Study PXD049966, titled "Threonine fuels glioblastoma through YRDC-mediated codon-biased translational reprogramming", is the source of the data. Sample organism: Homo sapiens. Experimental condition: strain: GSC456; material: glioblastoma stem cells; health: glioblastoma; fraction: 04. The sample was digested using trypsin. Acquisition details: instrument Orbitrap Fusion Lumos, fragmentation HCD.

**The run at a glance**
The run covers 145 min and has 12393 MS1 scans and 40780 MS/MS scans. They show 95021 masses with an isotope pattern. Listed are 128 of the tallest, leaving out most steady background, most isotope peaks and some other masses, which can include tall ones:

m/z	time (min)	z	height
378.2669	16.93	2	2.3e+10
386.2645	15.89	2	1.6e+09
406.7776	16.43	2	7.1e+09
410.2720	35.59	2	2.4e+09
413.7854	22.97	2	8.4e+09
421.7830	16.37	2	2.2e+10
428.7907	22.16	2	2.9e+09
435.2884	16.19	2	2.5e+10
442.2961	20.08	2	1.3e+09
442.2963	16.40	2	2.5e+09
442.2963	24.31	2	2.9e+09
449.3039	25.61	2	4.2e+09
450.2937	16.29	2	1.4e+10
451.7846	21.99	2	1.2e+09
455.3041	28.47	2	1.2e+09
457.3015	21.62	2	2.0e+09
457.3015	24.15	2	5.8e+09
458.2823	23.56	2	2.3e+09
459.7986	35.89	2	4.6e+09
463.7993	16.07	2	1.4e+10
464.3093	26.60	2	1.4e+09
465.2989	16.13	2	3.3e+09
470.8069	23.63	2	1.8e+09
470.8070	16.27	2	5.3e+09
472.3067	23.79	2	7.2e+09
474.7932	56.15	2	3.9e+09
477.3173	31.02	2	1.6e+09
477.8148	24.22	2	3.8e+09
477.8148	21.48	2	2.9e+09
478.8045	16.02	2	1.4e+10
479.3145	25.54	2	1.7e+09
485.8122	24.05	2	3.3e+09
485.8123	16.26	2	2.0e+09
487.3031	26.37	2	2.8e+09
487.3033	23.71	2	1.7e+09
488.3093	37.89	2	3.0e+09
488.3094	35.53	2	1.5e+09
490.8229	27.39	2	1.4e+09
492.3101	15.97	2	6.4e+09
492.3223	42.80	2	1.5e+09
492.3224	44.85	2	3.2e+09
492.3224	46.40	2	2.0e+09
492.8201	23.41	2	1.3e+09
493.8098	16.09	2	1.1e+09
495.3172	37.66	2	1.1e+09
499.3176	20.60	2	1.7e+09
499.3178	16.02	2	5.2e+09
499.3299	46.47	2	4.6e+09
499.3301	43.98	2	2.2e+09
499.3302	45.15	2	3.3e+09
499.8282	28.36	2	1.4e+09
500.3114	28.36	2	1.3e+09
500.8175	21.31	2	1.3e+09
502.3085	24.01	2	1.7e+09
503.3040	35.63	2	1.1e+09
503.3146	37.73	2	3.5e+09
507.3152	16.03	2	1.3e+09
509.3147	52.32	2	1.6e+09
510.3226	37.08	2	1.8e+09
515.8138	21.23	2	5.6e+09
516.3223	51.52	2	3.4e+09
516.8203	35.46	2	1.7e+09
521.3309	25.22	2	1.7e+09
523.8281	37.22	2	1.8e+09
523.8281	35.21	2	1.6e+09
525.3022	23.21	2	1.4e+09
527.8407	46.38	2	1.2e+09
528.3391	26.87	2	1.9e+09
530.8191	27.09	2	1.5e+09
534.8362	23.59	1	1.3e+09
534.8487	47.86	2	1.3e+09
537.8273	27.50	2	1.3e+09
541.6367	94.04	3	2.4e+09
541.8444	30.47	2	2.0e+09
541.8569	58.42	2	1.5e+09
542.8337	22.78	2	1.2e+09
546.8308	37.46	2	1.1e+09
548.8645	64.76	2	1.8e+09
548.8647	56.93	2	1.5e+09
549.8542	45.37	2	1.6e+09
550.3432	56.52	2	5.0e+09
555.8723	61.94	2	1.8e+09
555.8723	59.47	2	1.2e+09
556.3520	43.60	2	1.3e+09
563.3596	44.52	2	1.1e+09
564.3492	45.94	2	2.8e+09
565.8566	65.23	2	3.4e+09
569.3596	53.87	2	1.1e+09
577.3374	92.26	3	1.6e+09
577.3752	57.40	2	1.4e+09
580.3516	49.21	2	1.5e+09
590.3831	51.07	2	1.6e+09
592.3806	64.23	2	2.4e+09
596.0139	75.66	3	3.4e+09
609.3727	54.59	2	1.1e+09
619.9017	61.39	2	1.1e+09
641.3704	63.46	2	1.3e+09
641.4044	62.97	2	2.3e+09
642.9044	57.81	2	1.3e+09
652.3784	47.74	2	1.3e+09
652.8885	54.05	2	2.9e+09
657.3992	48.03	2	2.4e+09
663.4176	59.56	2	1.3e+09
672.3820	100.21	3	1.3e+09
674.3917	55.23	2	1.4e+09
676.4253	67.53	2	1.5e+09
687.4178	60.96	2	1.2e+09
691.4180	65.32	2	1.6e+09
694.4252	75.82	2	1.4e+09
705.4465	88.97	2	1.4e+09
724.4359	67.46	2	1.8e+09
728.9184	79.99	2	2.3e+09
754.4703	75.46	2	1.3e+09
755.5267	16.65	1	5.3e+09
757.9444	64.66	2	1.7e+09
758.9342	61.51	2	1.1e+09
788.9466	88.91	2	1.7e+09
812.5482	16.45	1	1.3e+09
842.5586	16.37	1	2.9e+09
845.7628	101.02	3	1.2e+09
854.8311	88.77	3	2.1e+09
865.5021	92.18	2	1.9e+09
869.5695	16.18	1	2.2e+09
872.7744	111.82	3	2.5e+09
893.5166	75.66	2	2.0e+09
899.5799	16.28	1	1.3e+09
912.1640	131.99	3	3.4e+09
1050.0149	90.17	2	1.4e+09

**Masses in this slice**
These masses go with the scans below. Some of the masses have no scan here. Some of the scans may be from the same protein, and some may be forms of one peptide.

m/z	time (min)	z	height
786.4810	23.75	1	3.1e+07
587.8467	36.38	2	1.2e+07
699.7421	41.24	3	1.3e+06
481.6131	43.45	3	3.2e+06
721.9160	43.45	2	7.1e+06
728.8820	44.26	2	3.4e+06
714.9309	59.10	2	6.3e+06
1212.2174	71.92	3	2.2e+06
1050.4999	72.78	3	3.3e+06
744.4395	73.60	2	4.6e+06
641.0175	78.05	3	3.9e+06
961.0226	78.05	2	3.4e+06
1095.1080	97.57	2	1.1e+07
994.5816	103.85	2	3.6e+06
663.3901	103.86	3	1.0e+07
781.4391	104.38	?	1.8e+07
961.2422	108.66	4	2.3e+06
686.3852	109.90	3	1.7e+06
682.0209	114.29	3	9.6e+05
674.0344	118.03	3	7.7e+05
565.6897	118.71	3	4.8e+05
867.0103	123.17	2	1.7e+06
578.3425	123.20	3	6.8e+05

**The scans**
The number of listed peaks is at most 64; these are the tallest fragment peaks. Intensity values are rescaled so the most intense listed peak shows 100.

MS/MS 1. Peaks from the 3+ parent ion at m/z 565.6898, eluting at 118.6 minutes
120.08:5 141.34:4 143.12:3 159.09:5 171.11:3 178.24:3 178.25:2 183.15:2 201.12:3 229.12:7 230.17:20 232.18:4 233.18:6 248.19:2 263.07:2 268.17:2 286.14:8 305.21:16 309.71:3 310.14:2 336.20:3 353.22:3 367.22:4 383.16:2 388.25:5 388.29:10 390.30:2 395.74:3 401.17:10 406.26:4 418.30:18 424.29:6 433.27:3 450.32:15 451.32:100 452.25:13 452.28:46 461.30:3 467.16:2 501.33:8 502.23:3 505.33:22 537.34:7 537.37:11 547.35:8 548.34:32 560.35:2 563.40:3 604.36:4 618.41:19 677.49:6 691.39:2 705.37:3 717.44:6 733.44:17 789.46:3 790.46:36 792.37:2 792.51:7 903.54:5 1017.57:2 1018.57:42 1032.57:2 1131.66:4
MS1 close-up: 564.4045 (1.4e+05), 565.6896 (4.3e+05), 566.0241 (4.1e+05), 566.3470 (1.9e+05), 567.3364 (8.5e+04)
Peptide candidates:
- (tmtpro)-TVIDGLDLLK(tmtpro) (prob. 99%)
Assigned peaks: 451.32 [y1+]; 677.49 [y3+]; 792.51 [y4+]; 406.26 [b1+]; 505.33 [b2+]; 618.41 [b3+]; 733.44 [b4+]; 790.46 [b5+]; 903.54 [b6+]; 1018.57 [b7+]; 1131.66 [b8+]; 388.25 [y4-NH3++]; 143.12 [internal GL-CO]; 171.11 [internal GL]; 201.12 [internal ID-CO]; 229.12 [internal ID]; 286.14 [internal IDG]; 401.17 [internal DGLD]; 305.21 [tag ion]

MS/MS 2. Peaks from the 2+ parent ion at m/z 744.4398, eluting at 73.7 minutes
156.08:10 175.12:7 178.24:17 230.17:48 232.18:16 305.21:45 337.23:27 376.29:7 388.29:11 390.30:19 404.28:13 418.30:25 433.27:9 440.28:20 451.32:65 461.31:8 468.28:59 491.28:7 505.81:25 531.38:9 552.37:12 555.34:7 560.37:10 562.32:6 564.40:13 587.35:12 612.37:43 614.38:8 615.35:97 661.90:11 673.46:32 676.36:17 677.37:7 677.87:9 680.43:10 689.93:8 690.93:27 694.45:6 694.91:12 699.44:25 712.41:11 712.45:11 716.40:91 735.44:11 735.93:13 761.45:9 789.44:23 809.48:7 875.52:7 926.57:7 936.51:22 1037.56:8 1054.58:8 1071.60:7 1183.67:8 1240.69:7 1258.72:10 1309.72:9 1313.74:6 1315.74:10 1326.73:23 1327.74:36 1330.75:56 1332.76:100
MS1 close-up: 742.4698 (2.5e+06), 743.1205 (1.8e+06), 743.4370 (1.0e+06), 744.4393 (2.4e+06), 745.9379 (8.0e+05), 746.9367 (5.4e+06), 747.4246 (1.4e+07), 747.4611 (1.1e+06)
Peptide candidates:
- (tmtpro)-GEANIFTK(tmtpro) (prob. 99%)
Assigned peaks: 451.32 [y1+]; 552.37 [y2+]; 699.44 [y3+]; 926.57 [y5+]; 491.28 [b2+]; 562.32 [b3+]; 676.36 [b4+]; 789.44 [b5+]; 936.51 [b6+]; 1037.56 [b7+]; 761.45 [a5+]; 735.44 [precursor-H2O++]; 735.93 [precursor-NH3++]; 305.21 [tag ion]

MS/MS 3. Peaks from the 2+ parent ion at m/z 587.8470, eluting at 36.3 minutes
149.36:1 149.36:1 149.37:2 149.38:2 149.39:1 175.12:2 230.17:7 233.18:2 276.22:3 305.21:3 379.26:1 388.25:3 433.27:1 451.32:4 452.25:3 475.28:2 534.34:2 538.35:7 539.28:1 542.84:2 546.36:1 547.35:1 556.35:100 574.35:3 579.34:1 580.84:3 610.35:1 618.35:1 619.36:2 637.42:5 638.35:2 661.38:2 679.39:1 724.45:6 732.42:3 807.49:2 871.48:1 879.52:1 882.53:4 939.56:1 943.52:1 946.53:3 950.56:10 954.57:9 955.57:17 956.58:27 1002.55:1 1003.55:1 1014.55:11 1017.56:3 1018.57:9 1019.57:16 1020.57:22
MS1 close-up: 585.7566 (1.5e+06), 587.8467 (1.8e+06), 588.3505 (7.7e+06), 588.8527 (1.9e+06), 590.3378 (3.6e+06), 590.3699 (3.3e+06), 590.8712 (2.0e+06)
Peptide candidates:
- (tmtpro)-QNAPTLAR (prob. 90%)
Assigned peaks: 175.12 [y1+]; 433.27 [b1+]; 618.35 [b3+]; 579.34 [precursor-NH3++]; 305.21 [tag ion]

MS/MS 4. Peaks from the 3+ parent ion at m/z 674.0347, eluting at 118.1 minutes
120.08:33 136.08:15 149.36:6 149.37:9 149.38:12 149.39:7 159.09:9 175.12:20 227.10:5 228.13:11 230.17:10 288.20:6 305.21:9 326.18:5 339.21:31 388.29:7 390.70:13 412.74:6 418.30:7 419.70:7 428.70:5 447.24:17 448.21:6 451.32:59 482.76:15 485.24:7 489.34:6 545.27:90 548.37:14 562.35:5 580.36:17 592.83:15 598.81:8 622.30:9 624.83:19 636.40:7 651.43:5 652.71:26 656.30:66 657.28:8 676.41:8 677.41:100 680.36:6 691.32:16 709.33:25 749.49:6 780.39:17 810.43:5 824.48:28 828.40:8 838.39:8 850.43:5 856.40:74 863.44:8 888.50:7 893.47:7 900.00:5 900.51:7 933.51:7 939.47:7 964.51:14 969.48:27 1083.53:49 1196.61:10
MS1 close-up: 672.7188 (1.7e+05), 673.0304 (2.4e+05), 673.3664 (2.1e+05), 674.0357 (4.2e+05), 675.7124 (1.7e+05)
Peptide candidates:
- (tmtpro)-DSDSFLNIFPEK(tmtpro) (prob. 99%)
Assigned peaks: 451.32 [y1+]; 580.36 [y2+]; 677.41 [y3+]; 339.21 [y3++]; 824.48 [y4+]; 412.74 [y4++]; 622.30 [b3+]; 709.33 [b4+]; 856.40 [b5+]; 969.48 [b6+]; 1083.53 [b7+]; 1196.61 [b8+]; 562.35 [y2-H2O+]; 691.32 [b4-H2O+]; 838.39 [b5-H2O+]; 828.40 [a5+]; 227.10 [internal PE]; 228.13 [internal LN]; 120.08 [immonium F]; 305.21 [tag ion]

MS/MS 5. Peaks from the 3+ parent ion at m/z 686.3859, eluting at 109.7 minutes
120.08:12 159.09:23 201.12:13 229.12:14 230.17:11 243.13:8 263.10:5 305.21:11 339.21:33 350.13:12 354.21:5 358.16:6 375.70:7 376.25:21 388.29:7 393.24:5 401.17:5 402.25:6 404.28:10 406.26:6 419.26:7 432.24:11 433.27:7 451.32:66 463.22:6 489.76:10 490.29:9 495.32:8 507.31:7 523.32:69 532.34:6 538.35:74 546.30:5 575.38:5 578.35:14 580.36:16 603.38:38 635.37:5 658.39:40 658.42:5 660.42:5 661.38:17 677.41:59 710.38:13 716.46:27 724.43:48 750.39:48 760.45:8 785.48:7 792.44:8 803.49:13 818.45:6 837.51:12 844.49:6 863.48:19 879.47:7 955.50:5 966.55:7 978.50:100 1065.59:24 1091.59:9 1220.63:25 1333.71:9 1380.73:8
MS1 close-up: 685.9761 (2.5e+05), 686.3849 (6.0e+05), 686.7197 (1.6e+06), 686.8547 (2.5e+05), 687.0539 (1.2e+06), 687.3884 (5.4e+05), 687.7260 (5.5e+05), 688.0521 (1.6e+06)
Peptide candidates:
- (tmtpro)-TTAGDIDIELWSK(tmtpro) (prob. 99%)
Assigned peaks: 451.32 [y1+]; 538.35 [y2+]; 724.43 [y3+]; 837.51 [y4+]; 419.26 [y4++]; 966.55 [y5+]; 406.26 [b1+]; 507.31 [b2+]; 578.35 [b3+]; 635.37 [b4+]; 750.39 [b5+]; 863.48 [b6+]; 978.50 [b7+]; 1091.59 [b8+]; 1220.63 [b9+]; 1333.71 [b10+]; 354.21 [y3-NH3++]; 201.12 [internal DI-CO]; 229.12 [internal DI]; 243.13 [internal IE]; 358.16 [internal DIE]; 401.17 [internal GDID]; 159.09 [immonium W]; 305.21 [tag ion]

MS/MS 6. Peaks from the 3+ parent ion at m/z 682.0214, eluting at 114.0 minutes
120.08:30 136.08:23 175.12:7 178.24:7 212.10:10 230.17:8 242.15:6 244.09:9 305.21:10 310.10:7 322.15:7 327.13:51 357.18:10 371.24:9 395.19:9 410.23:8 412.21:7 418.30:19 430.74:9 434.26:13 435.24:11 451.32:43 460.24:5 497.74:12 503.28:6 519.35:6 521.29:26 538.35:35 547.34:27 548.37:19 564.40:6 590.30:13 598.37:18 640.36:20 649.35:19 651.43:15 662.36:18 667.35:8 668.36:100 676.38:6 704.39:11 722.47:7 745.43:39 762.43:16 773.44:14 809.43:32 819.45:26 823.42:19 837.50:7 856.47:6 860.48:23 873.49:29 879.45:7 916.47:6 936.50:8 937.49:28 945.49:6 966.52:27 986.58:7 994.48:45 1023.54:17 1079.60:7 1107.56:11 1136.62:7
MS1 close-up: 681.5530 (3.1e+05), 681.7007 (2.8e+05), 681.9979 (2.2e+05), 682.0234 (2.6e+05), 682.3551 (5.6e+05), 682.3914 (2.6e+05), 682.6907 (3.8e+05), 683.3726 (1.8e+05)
Peptide candidates:
- (tmtpro)-ESFPNDLQFNILM(ox)R (prob. 99%)
Assigned peaks: 175.12 [y1+]; 322.15 [y2+]; 435.24 [y3+]; 662.36 [y5+]; 809.43 [y6+]; 937.49 [y7+]; 434.26 [b1+]; 521.29 [b2+]; 668.36 [b3+]; 879.45 [b5+]; 994.48 [b6+]; 1107.56 [b7+]; 371.24 [y3-CH4SO+]; 598.37 [y5-CH4SO+]; 745.43 [y6-CH4SO+]; 873.49 [y7-CH4SO+]; 986.58 [y8-CH4SO+]; 503.28 [b2-H2O+]; 640.36 [a3+]; 327.13 [internal PND]; 357.18 [internal DLQ]; 120.08 [immonium F]; 305.21 [tag ion]

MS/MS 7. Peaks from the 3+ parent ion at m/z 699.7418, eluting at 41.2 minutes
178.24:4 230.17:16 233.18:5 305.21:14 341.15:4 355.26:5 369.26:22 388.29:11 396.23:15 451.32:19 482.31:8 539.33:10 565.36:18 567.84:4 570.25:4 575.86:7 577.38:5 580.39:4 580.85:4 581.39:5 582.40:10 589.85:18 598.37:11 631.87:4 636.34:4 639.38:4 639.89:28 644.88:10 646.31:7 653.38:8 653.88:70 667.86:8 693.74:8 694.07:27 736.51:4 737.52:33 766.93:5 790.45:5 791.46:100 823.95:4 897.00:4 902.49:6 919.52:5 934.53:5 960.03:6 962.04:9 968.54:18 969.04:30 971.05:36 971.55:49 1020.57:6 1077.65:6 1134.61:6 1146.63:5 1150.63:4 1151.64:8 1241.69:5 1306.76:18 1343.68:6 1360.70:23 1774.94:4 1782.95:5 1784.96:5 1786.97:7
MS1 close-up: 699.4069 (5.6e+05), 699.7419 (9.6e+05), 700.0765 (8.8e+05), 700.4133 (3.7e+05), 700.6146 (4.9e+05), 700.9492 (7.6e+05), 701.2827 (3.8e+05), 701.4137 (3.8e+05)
Peptide candidates:
- (tmtpro)-K(tmtpro)PENTQPENK(tmtpro) (prob. 99%)
Assigned peaks: 451.32 [y1+]; 565.36 [y2+]; 791.46 [y4+]; 396.23 [y4++]; 919.52 [y5+]; 1020.57 [y6+]; 1134.61 [y7+]; 1360.70 [y9+]; 737.52 [b1+]; 369.26 [b1++]; 482.31 [b3++]; 1077.65 [b4+]; 539.33 [b4++]; 589.85 [b5++]; 1306.76 [b6+]; 653.88 [b6++]; 766.93 [b8++]; 823.95 [b9++]; 902.49 [y5-NH3+]; 1343.68 [y9-NH3+]; 580.85 [b5-H2O++]; 644.88 [b6-H2O++]; 693.74 [precursor-H2O+++]; 694.07 [precursor-NH3+++]; 341.15 [internal PEN]; 570.25 [internal PENTQ]; 305.21 [tag ion]

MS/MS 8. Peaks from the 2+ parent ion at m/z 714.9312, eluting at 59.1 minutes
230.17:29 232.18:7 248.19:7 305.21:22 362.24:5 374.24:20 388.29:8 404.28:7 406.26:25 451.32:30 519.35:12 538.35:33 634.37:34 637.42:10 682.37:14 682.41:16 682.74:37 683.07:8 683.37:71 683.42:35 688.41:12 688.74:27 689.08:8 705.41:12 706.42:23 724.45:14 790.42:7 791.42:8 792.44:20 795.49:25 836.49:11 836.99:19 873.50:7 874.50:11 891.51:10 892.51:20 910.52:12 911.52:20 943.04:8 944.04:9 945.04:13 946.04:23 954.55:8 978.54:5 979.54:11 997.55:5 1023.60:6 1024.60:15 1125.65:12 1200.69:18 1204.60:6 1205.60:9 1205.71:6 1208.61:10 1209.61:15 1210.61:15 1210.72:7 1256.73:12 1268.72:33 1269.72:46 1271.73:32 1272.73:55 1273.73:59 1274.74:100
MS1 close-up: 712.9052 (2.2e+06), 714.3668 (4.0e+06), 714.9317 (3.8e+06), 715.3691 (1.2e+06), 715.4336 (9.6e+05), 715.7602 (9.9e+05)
Peptide candidates:
- (tmtpro)-TIDASVSK(tmtpro) (prob. 99%)
Assigned peaks: 451.32 [y1+]; 538.35 [y2+]; 637.42 [y3+]; 724.45 [y4+]; 795.49 [y5+]; 910.52 [y6+]; 1023.60 [y7+]; 406.26 [b1+]; 519.35 [b2+]; 634.37 [b3+]; 705.41 [b4+]; 792.44 [b5+]; 891.51 [b6+]; 978.54 [b7+]; 892.51 [y6-H2O+]; 873.50 [b6-H2O+]; 706.42 [precursor-NH3++]; 305.21 [tag ion]

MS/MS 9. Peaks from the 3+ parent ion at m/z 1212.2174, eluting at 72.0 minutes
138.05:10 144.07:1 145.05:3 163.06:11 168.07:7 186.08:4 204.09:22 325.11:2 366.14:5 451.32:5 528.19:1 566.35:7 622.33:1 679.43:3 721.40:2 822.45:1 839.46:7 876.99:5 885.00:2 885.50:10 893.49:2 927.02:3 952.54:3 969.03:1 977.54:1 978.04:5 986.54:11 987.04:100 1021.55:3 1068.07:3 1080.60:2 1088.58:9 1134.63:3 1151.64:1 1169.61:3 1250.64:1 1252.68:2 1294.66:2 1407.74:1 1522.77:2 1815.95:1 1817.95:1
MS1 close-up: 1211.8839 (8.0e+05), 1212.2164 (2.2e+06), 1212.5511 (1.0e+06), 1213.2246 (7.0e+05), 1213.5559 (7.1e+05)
Peptide candidates:
- (tmtpro)-N(HexNAc2Hex9)VTAQIC(cam)IDK(tmtpro) (prob. 90%)
Assigned peaks: 451.32 [y1+]; 566.35 [y2+]; 679.43 [y3+]; 839.46 [y4+]; 952.54 [y5+]; 1080.60 [y6+]; 1151.64 [y7+]; 1252.68 [y8+]; 138.05 [HexNAc fragment]; 144.07 [HexNAc fragment]; 168.07 [HexNAc-2H2O]; 186.08 [HexNAc-H2O]; 204.09 [HexNAc]; 366.14 [HexHexNAc]; 528.19 [Hex2HexNAc]; 885.50 [Y0++]; 987.04 [Y1++]; 1088.58 [Y2++]; 1169.61 [Y3++]; 1250.64 [Y4++]

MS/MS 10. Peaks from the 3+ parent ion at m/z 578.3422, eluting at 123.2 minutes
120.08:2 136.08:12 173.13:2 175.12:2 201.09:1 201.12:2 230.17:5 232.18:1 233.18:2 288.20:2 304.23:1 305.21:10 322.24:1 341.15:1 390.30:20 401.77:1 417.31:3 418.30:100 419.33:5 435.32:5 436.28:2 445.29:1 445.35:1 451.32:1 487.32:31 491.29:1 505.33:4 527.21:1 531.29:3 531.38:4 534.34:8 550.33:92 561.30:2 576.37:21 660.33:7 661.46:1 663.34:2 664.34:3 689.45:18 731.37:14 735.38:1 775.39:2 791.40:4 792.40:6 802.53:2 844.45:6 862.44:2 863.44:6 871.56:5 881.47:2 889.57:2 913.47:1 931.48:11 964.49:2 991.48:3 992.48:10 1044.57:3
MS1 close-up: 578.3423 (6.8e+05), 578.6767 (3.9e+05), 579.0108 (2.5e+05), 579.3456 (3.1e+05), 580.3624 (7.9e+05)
Peptide candidates:
- (tmtpro)-SLAILSLAENEIR (prob. 95%)
Assigned peaks: 175.12 [y1+]; 288.20 [y2+]; 531.29 [y4+]; 660.33 [y5+]; 731.37 [y6+]; 844.45 [y7+]; 931.48 [y8+]; 1044.57 [y9+]; 505.33 [b2+]; 576.37 [b3+]; 689.45 [b4+]; 802.53 [b5+]; 889.57 [b6+]; 913.47 [y8-H2O+]; 487.32 [b2-H2O+]; 871.56 [b6-H2O+]; 661.46 [a4+]; 305.21 [tag ion]

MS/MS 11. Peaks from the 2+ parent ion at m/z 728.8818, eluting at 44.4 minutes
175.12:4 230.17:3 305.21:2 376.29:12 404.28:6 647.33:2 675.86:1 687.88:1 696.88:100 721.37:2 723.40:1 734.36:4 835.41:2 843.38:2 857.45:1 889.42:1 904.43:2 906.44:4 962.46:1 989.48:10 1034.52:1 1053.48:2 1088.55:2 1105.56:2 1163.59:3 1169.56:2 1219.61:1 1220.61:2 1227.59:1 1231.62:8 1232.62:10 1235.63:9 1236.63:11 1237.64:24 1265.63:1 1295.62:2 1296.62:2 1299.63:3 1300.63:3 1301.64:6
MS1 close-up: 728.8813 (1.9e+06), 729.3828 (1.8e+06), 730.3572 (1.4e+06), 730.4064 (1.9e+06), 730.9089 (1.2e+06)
Peptide candidates:
- (tmtpro)-VM(ox)ATSGC(cam)AAIR (prob. 99%)
Assigned peaks: 175.12 [y1+]; 647.33 [y6+]; 734.36 [y7+]; 835.41 [y8+]; 906.44 [y9+]; 1053.48 [y10+]; 404.28 [b1+]; 723.40 [b4+]; 1169.56 [b9+]; 889.42 [y9-NH3+]; 989.48 [y10-CH4SO+]; 1034.52 [b8-CH4SO+]; 1105.56 [b9-CH4SO+]; 376.29 [a1+]; 696.88 [precursor-CH4SO++]; 305.21 [tag ion]

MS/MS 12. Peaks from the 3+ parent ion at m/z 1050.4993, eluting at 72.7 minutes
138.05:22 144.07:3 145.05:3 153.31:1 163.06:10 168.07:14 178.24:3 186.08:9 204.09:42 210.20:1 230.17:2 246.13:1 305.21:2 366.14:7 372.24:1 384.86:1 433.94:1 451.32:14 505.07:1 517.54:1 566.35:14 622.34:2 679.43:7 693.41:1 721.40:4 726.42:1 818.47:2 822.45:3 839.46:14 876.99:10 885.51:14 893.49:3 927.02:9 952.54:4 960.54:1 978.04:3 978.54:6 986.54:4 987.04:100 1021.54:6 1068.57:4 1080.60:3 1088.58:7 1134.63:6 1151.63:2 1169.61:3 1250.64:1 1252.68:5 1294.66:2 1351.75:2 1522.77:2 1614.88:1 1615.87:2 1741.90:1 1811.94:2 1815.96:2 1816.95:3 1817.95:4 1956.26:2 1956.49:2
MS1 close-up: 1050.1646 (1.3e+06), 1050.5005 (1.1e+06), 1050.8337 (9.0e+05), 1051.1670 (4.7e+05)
Peptide candidates:
- (tmtpro)-N(HexNAc2Hex6)VTAQIC(cam)IDK(tmtpro) picked at isotope +1 (prob. 90%)
Assigned peaks: 451.32 [y1+]; 566.35 [y2+]; 679.43 [y3+]; 839.46 [y4+]; 952.54 [y5+]; 1080.60 [y6+]; 1151.63 [y7+]; 1252.68 [y8+]; 1351.75 [y9+]; 818.47 [b5+]; 138.05 [HexNAc fragment]; 144.07 [HexNAc fragment]; 168.07 [HexNAc-2H2O]; 186.08 [HexNAc-H2O]; 204.09 [HexNAc]; 366.14 [HexHexNAc]; 885.51 [Y0++]; 987.04 [Y1++]; 1088.58 [Y2++]; 1169.61 [Y3++]; 1250.64 [Y4++]; 305.21 [tag ion]

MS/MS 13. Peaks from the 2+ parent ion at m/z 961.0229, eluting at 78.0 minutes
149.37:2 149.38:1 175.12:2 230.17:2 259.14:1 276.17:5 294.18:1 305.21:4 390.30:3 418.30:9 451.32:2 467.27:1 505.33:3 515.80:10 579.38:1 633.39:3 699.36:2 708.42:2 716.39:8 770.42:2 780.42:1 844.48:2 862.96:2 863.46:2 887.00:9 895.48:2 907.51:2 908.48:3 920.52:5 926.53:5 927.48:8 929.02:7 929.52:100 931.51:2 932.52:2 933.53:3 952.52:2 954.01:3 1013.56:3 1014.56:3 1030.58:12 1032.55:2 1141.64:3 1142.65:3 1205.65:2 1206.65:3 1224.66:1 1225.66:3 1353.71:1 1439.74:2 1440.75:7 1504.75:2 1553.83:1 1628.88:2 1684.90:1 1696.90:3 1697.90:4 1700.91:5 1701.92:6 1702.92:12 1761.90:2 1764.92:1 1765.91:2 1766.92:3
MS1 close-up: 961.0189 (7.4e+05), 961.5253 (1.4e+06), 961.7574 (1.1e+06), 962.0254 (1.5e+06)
Peptide candidates:
- (tmtpro)-LSQM(ox)QSPIPLTETR (prob. 99%)
Assigned peaks: 175.12 [y1+]; 276.17 [y2+]; 716.39 [y6+]; 926.53 [y8+]; 1013.56 [y9+]; 418.30 [b1+]; 505.33 [b2+]; 633.39 [b3+]; 780.42 [b4+]; 908.48 [b5+]; 1205.65 [b8+]; 259.14 [y2-NH3+]; 699.36 [y6-NH3+]; 1224.66 [y11-CH4SO+]; 1439.74 [y13-CH4SO+]; 844.48 [b5-CH4SO+]; 931.51 [b6-CH4SO+]; 1141.64 [b8-CH4SO+]; 390.30 [a1+]; 929.02 [precursor-CH4SO++]; 305.21 [tag ion]; 932.52 [b6-CH4SO+ isotope]; 1014.56 [y9+ isotope]; 1142.65 [b8-CH4SO+ isotope]; 1206.65 [b8+ isotope]

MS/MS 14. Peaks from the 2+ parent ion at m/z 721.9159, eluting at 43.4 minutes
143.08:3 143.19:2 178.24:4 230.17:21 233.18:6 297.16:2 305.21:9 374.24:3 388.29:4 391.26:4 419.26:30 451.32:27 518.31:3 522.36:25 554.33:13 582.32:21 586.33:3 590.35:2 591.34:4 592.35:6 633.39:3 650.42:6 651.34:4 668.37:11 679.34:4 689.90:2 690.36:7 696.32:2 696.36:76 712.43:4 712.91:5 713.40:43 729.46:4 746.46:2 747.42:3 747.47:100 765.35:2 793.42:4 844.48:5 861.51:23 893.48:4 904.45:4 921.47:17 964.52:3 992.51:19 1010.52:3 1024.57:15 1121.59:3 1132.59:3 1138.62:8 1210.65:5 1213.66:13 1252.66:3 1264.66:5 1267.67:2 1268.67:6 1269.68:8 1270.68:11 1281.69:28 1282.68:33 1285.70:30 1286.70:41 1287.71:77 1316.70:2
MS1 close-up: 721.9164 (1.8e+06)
Peptide candidates:
- (tmtpro)-NYNPQAK(tmtpro) (prob. 99%)
Assigned peaks: 451.32 [y1+]; 522.36 [y2+]; 650.42 [y3+]; 747.47 [y4+]; 374.24 [y4++]; 861.51 [y5+]; 1024.57 [y6+]; 419.26 [b1+]; 582.32 [b2+]; 696.36 [b3+]; 793.42 [b4+]; 921.47 [b5+]; 992.51 [b6+]; 633.39 [y3-NH3+]; 729.46 [y4-H2O+]; 844.48 [y5-NH3+]; 679.34 [b3-NH3+]; 904.45 [b5-NH3+]; 391.26 [a1+]; 554.33 [a2+]; 668.37 [a3+]; 893.48 [a5+]; 964.52 [a6+]; 712.91 [precursor-H2O++]; 713.40 [precursor-NH3++]; 297.16 [internal PQA]; 305.21 [tag ion]

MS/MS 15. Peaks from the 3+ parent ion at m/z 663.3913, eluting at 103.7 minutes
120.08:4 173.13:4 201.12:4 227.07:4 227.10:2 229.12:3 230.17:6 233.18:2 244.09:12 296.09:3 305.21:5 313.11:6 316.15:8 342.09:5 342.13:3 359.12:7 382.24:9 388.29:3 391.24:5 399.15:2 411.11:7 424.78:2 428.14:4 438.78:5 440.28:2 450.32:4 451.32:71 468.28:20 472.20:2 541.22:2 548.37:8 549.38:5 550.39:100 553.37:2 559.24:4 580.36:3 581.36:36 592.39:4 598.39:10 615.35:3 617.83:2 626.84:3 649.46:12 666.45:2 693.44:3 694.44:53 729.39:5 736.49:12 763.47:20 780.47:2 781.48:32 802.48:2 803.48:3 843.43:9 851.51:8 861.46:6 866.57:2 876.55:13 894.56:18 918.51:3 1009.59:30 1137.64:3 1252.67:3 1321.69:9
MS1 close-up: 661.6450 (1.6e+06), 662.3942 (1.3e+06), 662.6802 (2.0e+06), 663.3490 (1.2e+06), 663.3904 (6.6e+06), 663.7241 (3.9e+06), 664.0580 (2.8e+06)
Peptide candidates:
- (tmtpro)-YIISLDQDSVVK(tmtpro) (prob. 99%)
Assigned peaks: 451.32 [y1+]; 550.39 [y2+]; 649.46 [y3+]; 736.49 [y4+]; 851.51 [y5+]; 468.28 [b1+]; 581.36 [b2+]; 694.44 [b3+]; 781.48 [b4+]; 894.56 [b5+]; 1009.59 [b6+]; 1137.64 [b7+]; 1252.67 [b8+]; 763.47 [b4-H2O+]; 876.55 [b5-H2O+]; 1321.69 [b9-H2O+]; 440.28 [a1+]; 553.37 [a2+]; 666.45 [a3+]; 866.57 [a5+]; 173.13 [internal IS-CO]; 201.12 [internal IS]; 229.12 [internal LD]; 244.09 [internal DQ]; 316.15 [internal SLD]; 359.12 [internal DQD]; 472.20 [internal LDQD]; 305.21 [tag ion]

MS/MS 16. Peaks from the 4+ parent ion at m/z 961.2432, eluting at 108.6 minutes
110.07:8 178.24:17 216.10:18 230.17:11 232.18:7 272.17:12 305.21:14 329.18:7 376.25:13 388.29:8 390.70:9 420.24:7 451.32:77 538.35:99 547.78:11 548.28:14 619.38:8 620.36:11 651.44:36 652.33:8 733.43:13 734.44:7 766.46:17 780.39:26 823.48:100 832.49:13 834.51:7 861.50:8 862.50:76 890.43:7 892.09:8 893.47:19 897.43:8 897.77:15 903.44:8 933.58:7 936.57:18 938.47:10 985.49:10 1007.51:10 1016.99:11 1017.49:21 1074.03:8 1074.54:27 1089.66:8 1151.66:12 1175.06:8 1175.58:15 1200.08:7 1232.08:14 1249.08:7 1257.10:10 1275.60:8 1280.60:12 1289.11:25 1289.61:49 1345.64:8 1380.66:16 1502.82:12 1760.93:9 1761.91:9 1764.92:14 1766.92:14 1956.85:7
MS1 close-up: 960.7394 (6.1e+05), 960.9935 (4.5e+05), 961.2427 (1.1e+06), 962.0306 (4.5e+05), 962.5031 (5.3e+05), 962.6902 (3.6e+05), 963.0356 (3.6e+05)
Peptide candidates:
- (tmtpro)-AM(ox)EQINSC(cam)TALQ(deam)HLDLSDNNISQIGDLSK(tmtpro) picked at isotope +1 (prob. 40%)
- (tmtpro)-AM(ox)EQINSC(cam)TALQHLDLSDNNISQIGDLSK(tmtpro) picked at isotope +2 (prob. 35%)
- (tmtpro)-AM(ox)EQINSC(cam)TALQHLDLSDN(deam)NISQIGDLSK(tmtpro) picked at isotope +1 (prob. 10%)
Deamidation and a 13C precursor both add about 1 Da.
Assigned peaks, assuming the first: 451.32 [y1+]; 538.35 [y2+]; 651.44 [y3+]; 766.46 [y4+]; 823.48 [y5+]; 936.57 [y6+]; 1151.66 [y8+]; 376.25 [b1+]; 652.33 [b3+]; 780.39 [b4+]; 893.47 [b5+]; 1007.51 [b6+]; 1017.49 [b15++]; 1074.03 [b16++]; 1175.06 [b18++]; 1232.08 [b19++]; 1289.11 [b20++]; 1345.64 [b21++]; 216.10 [internal SQ]; 329.18 [internal ISQ]; 110.07 [immonium H]; 305.21 [tag ion]; 1074.54 [b16++ isotope]; 1289.61 [b20++ isotope]

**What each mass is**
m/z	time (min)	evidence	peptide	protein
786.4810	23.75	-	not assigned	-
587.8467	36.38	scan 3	(tmtpro)-QNAPTLAR	COMMD7
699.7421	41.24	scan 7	(tmtpro)-K(tmtpro)PENTQPENK(tmtpro)	CEP97
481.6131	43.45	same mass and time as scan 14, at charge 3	(tmtpro)-NYNPQAK(tmtpro)	CEP97
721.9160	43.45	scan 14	(tmtpro)-NYNPQAK(tmtpro)	CEP97
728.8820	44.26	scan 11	(tmtpro)-VM(ox)ATSGC(cam)AAIR	CLASP2
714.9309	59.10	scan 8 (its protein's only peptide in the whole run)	(tmtpro)-TIDASVSK(tmtpro)	ATF7IP (rests on one peptide)
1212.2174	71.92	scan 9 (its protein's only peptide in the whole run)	(tmtpro)-N(HexNAc2Hex9)VTAQIC(cam)IDK(tmtpro)	COL6A1 (rests on one peptide)
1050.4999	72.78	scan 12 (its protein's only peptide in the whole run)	(tmtpro)-N(HexNAc2Hex6)VTAQIC(cam)IDK(tmtpro) picked at isotope +1	COL6A1 (rests on one peptide)
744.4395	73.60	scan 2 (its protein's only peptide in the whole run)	(tmtpro)-GEANIFTK(tmtpro)	RIOK2 (rests on one peptide)
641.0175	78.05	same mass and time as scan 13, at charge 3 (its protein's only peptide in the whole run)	(tmtpro)-LSQM(ox)QSPIPLTETR	CTU2 (rests on one peptide)
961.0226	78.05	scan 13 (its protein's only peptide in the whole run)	(tmtpro)-LSQM(ox)QSPIPLTETR	CTU2 (rests on one peptide)
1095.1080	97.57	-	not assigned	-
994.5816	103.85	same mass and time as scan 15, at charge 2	(tmtpro)-YIISLDQDSVVK(tmtpro)	PTGFRN
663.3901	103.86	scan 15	(tmtpro)-YIISLDQDSVVK(tmtpro)	PTGFRN
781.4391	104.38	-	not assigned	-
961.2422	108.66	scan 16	(tmtpro)-AM(ox)EQINSC(cam)TALQ(deam)HLDLSDNNISQIGDLSK(tmtpro) picked at isotope +1 (uncertain)	CEP97
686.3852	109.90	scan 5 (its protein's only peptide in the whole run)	(tmtpro)-TTAGDIDIELWSK(tmtpro)	CWC27 (rests on one peptide)
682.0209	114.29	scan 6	(tmtpro)-ESFPNDLQFNILM(ox)R	CLASP2
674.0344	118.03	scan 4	(tmtpro)-DSDSFLNIFPEK(tmtpro)	MACF1
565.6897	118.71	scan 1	(tmtpro)-TVIDGLDLLK(tmtpro)	SMG5
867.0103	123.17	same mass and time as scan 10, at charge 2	(tmtpro)-SLAILSLAENEIR	CEP97
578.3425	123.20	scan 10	(tmtpro)-SLAILSLAENEIR	CEP97

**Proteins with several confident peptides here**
- Scans 6 and 11: 2 peptides of CLIP-associating protein 2 (CLASP2, O75122). These scans cover residues 192-202 and 766-779 of its 1294 residues.
- Scans 7, 10, 14 and 16: 4 peptides of Centrosomal protein of 97 kDa (CEP97, Q8IW35). These scans cover residues 116-144, 171-183, 517-526 and 576-582 of its 865 residues.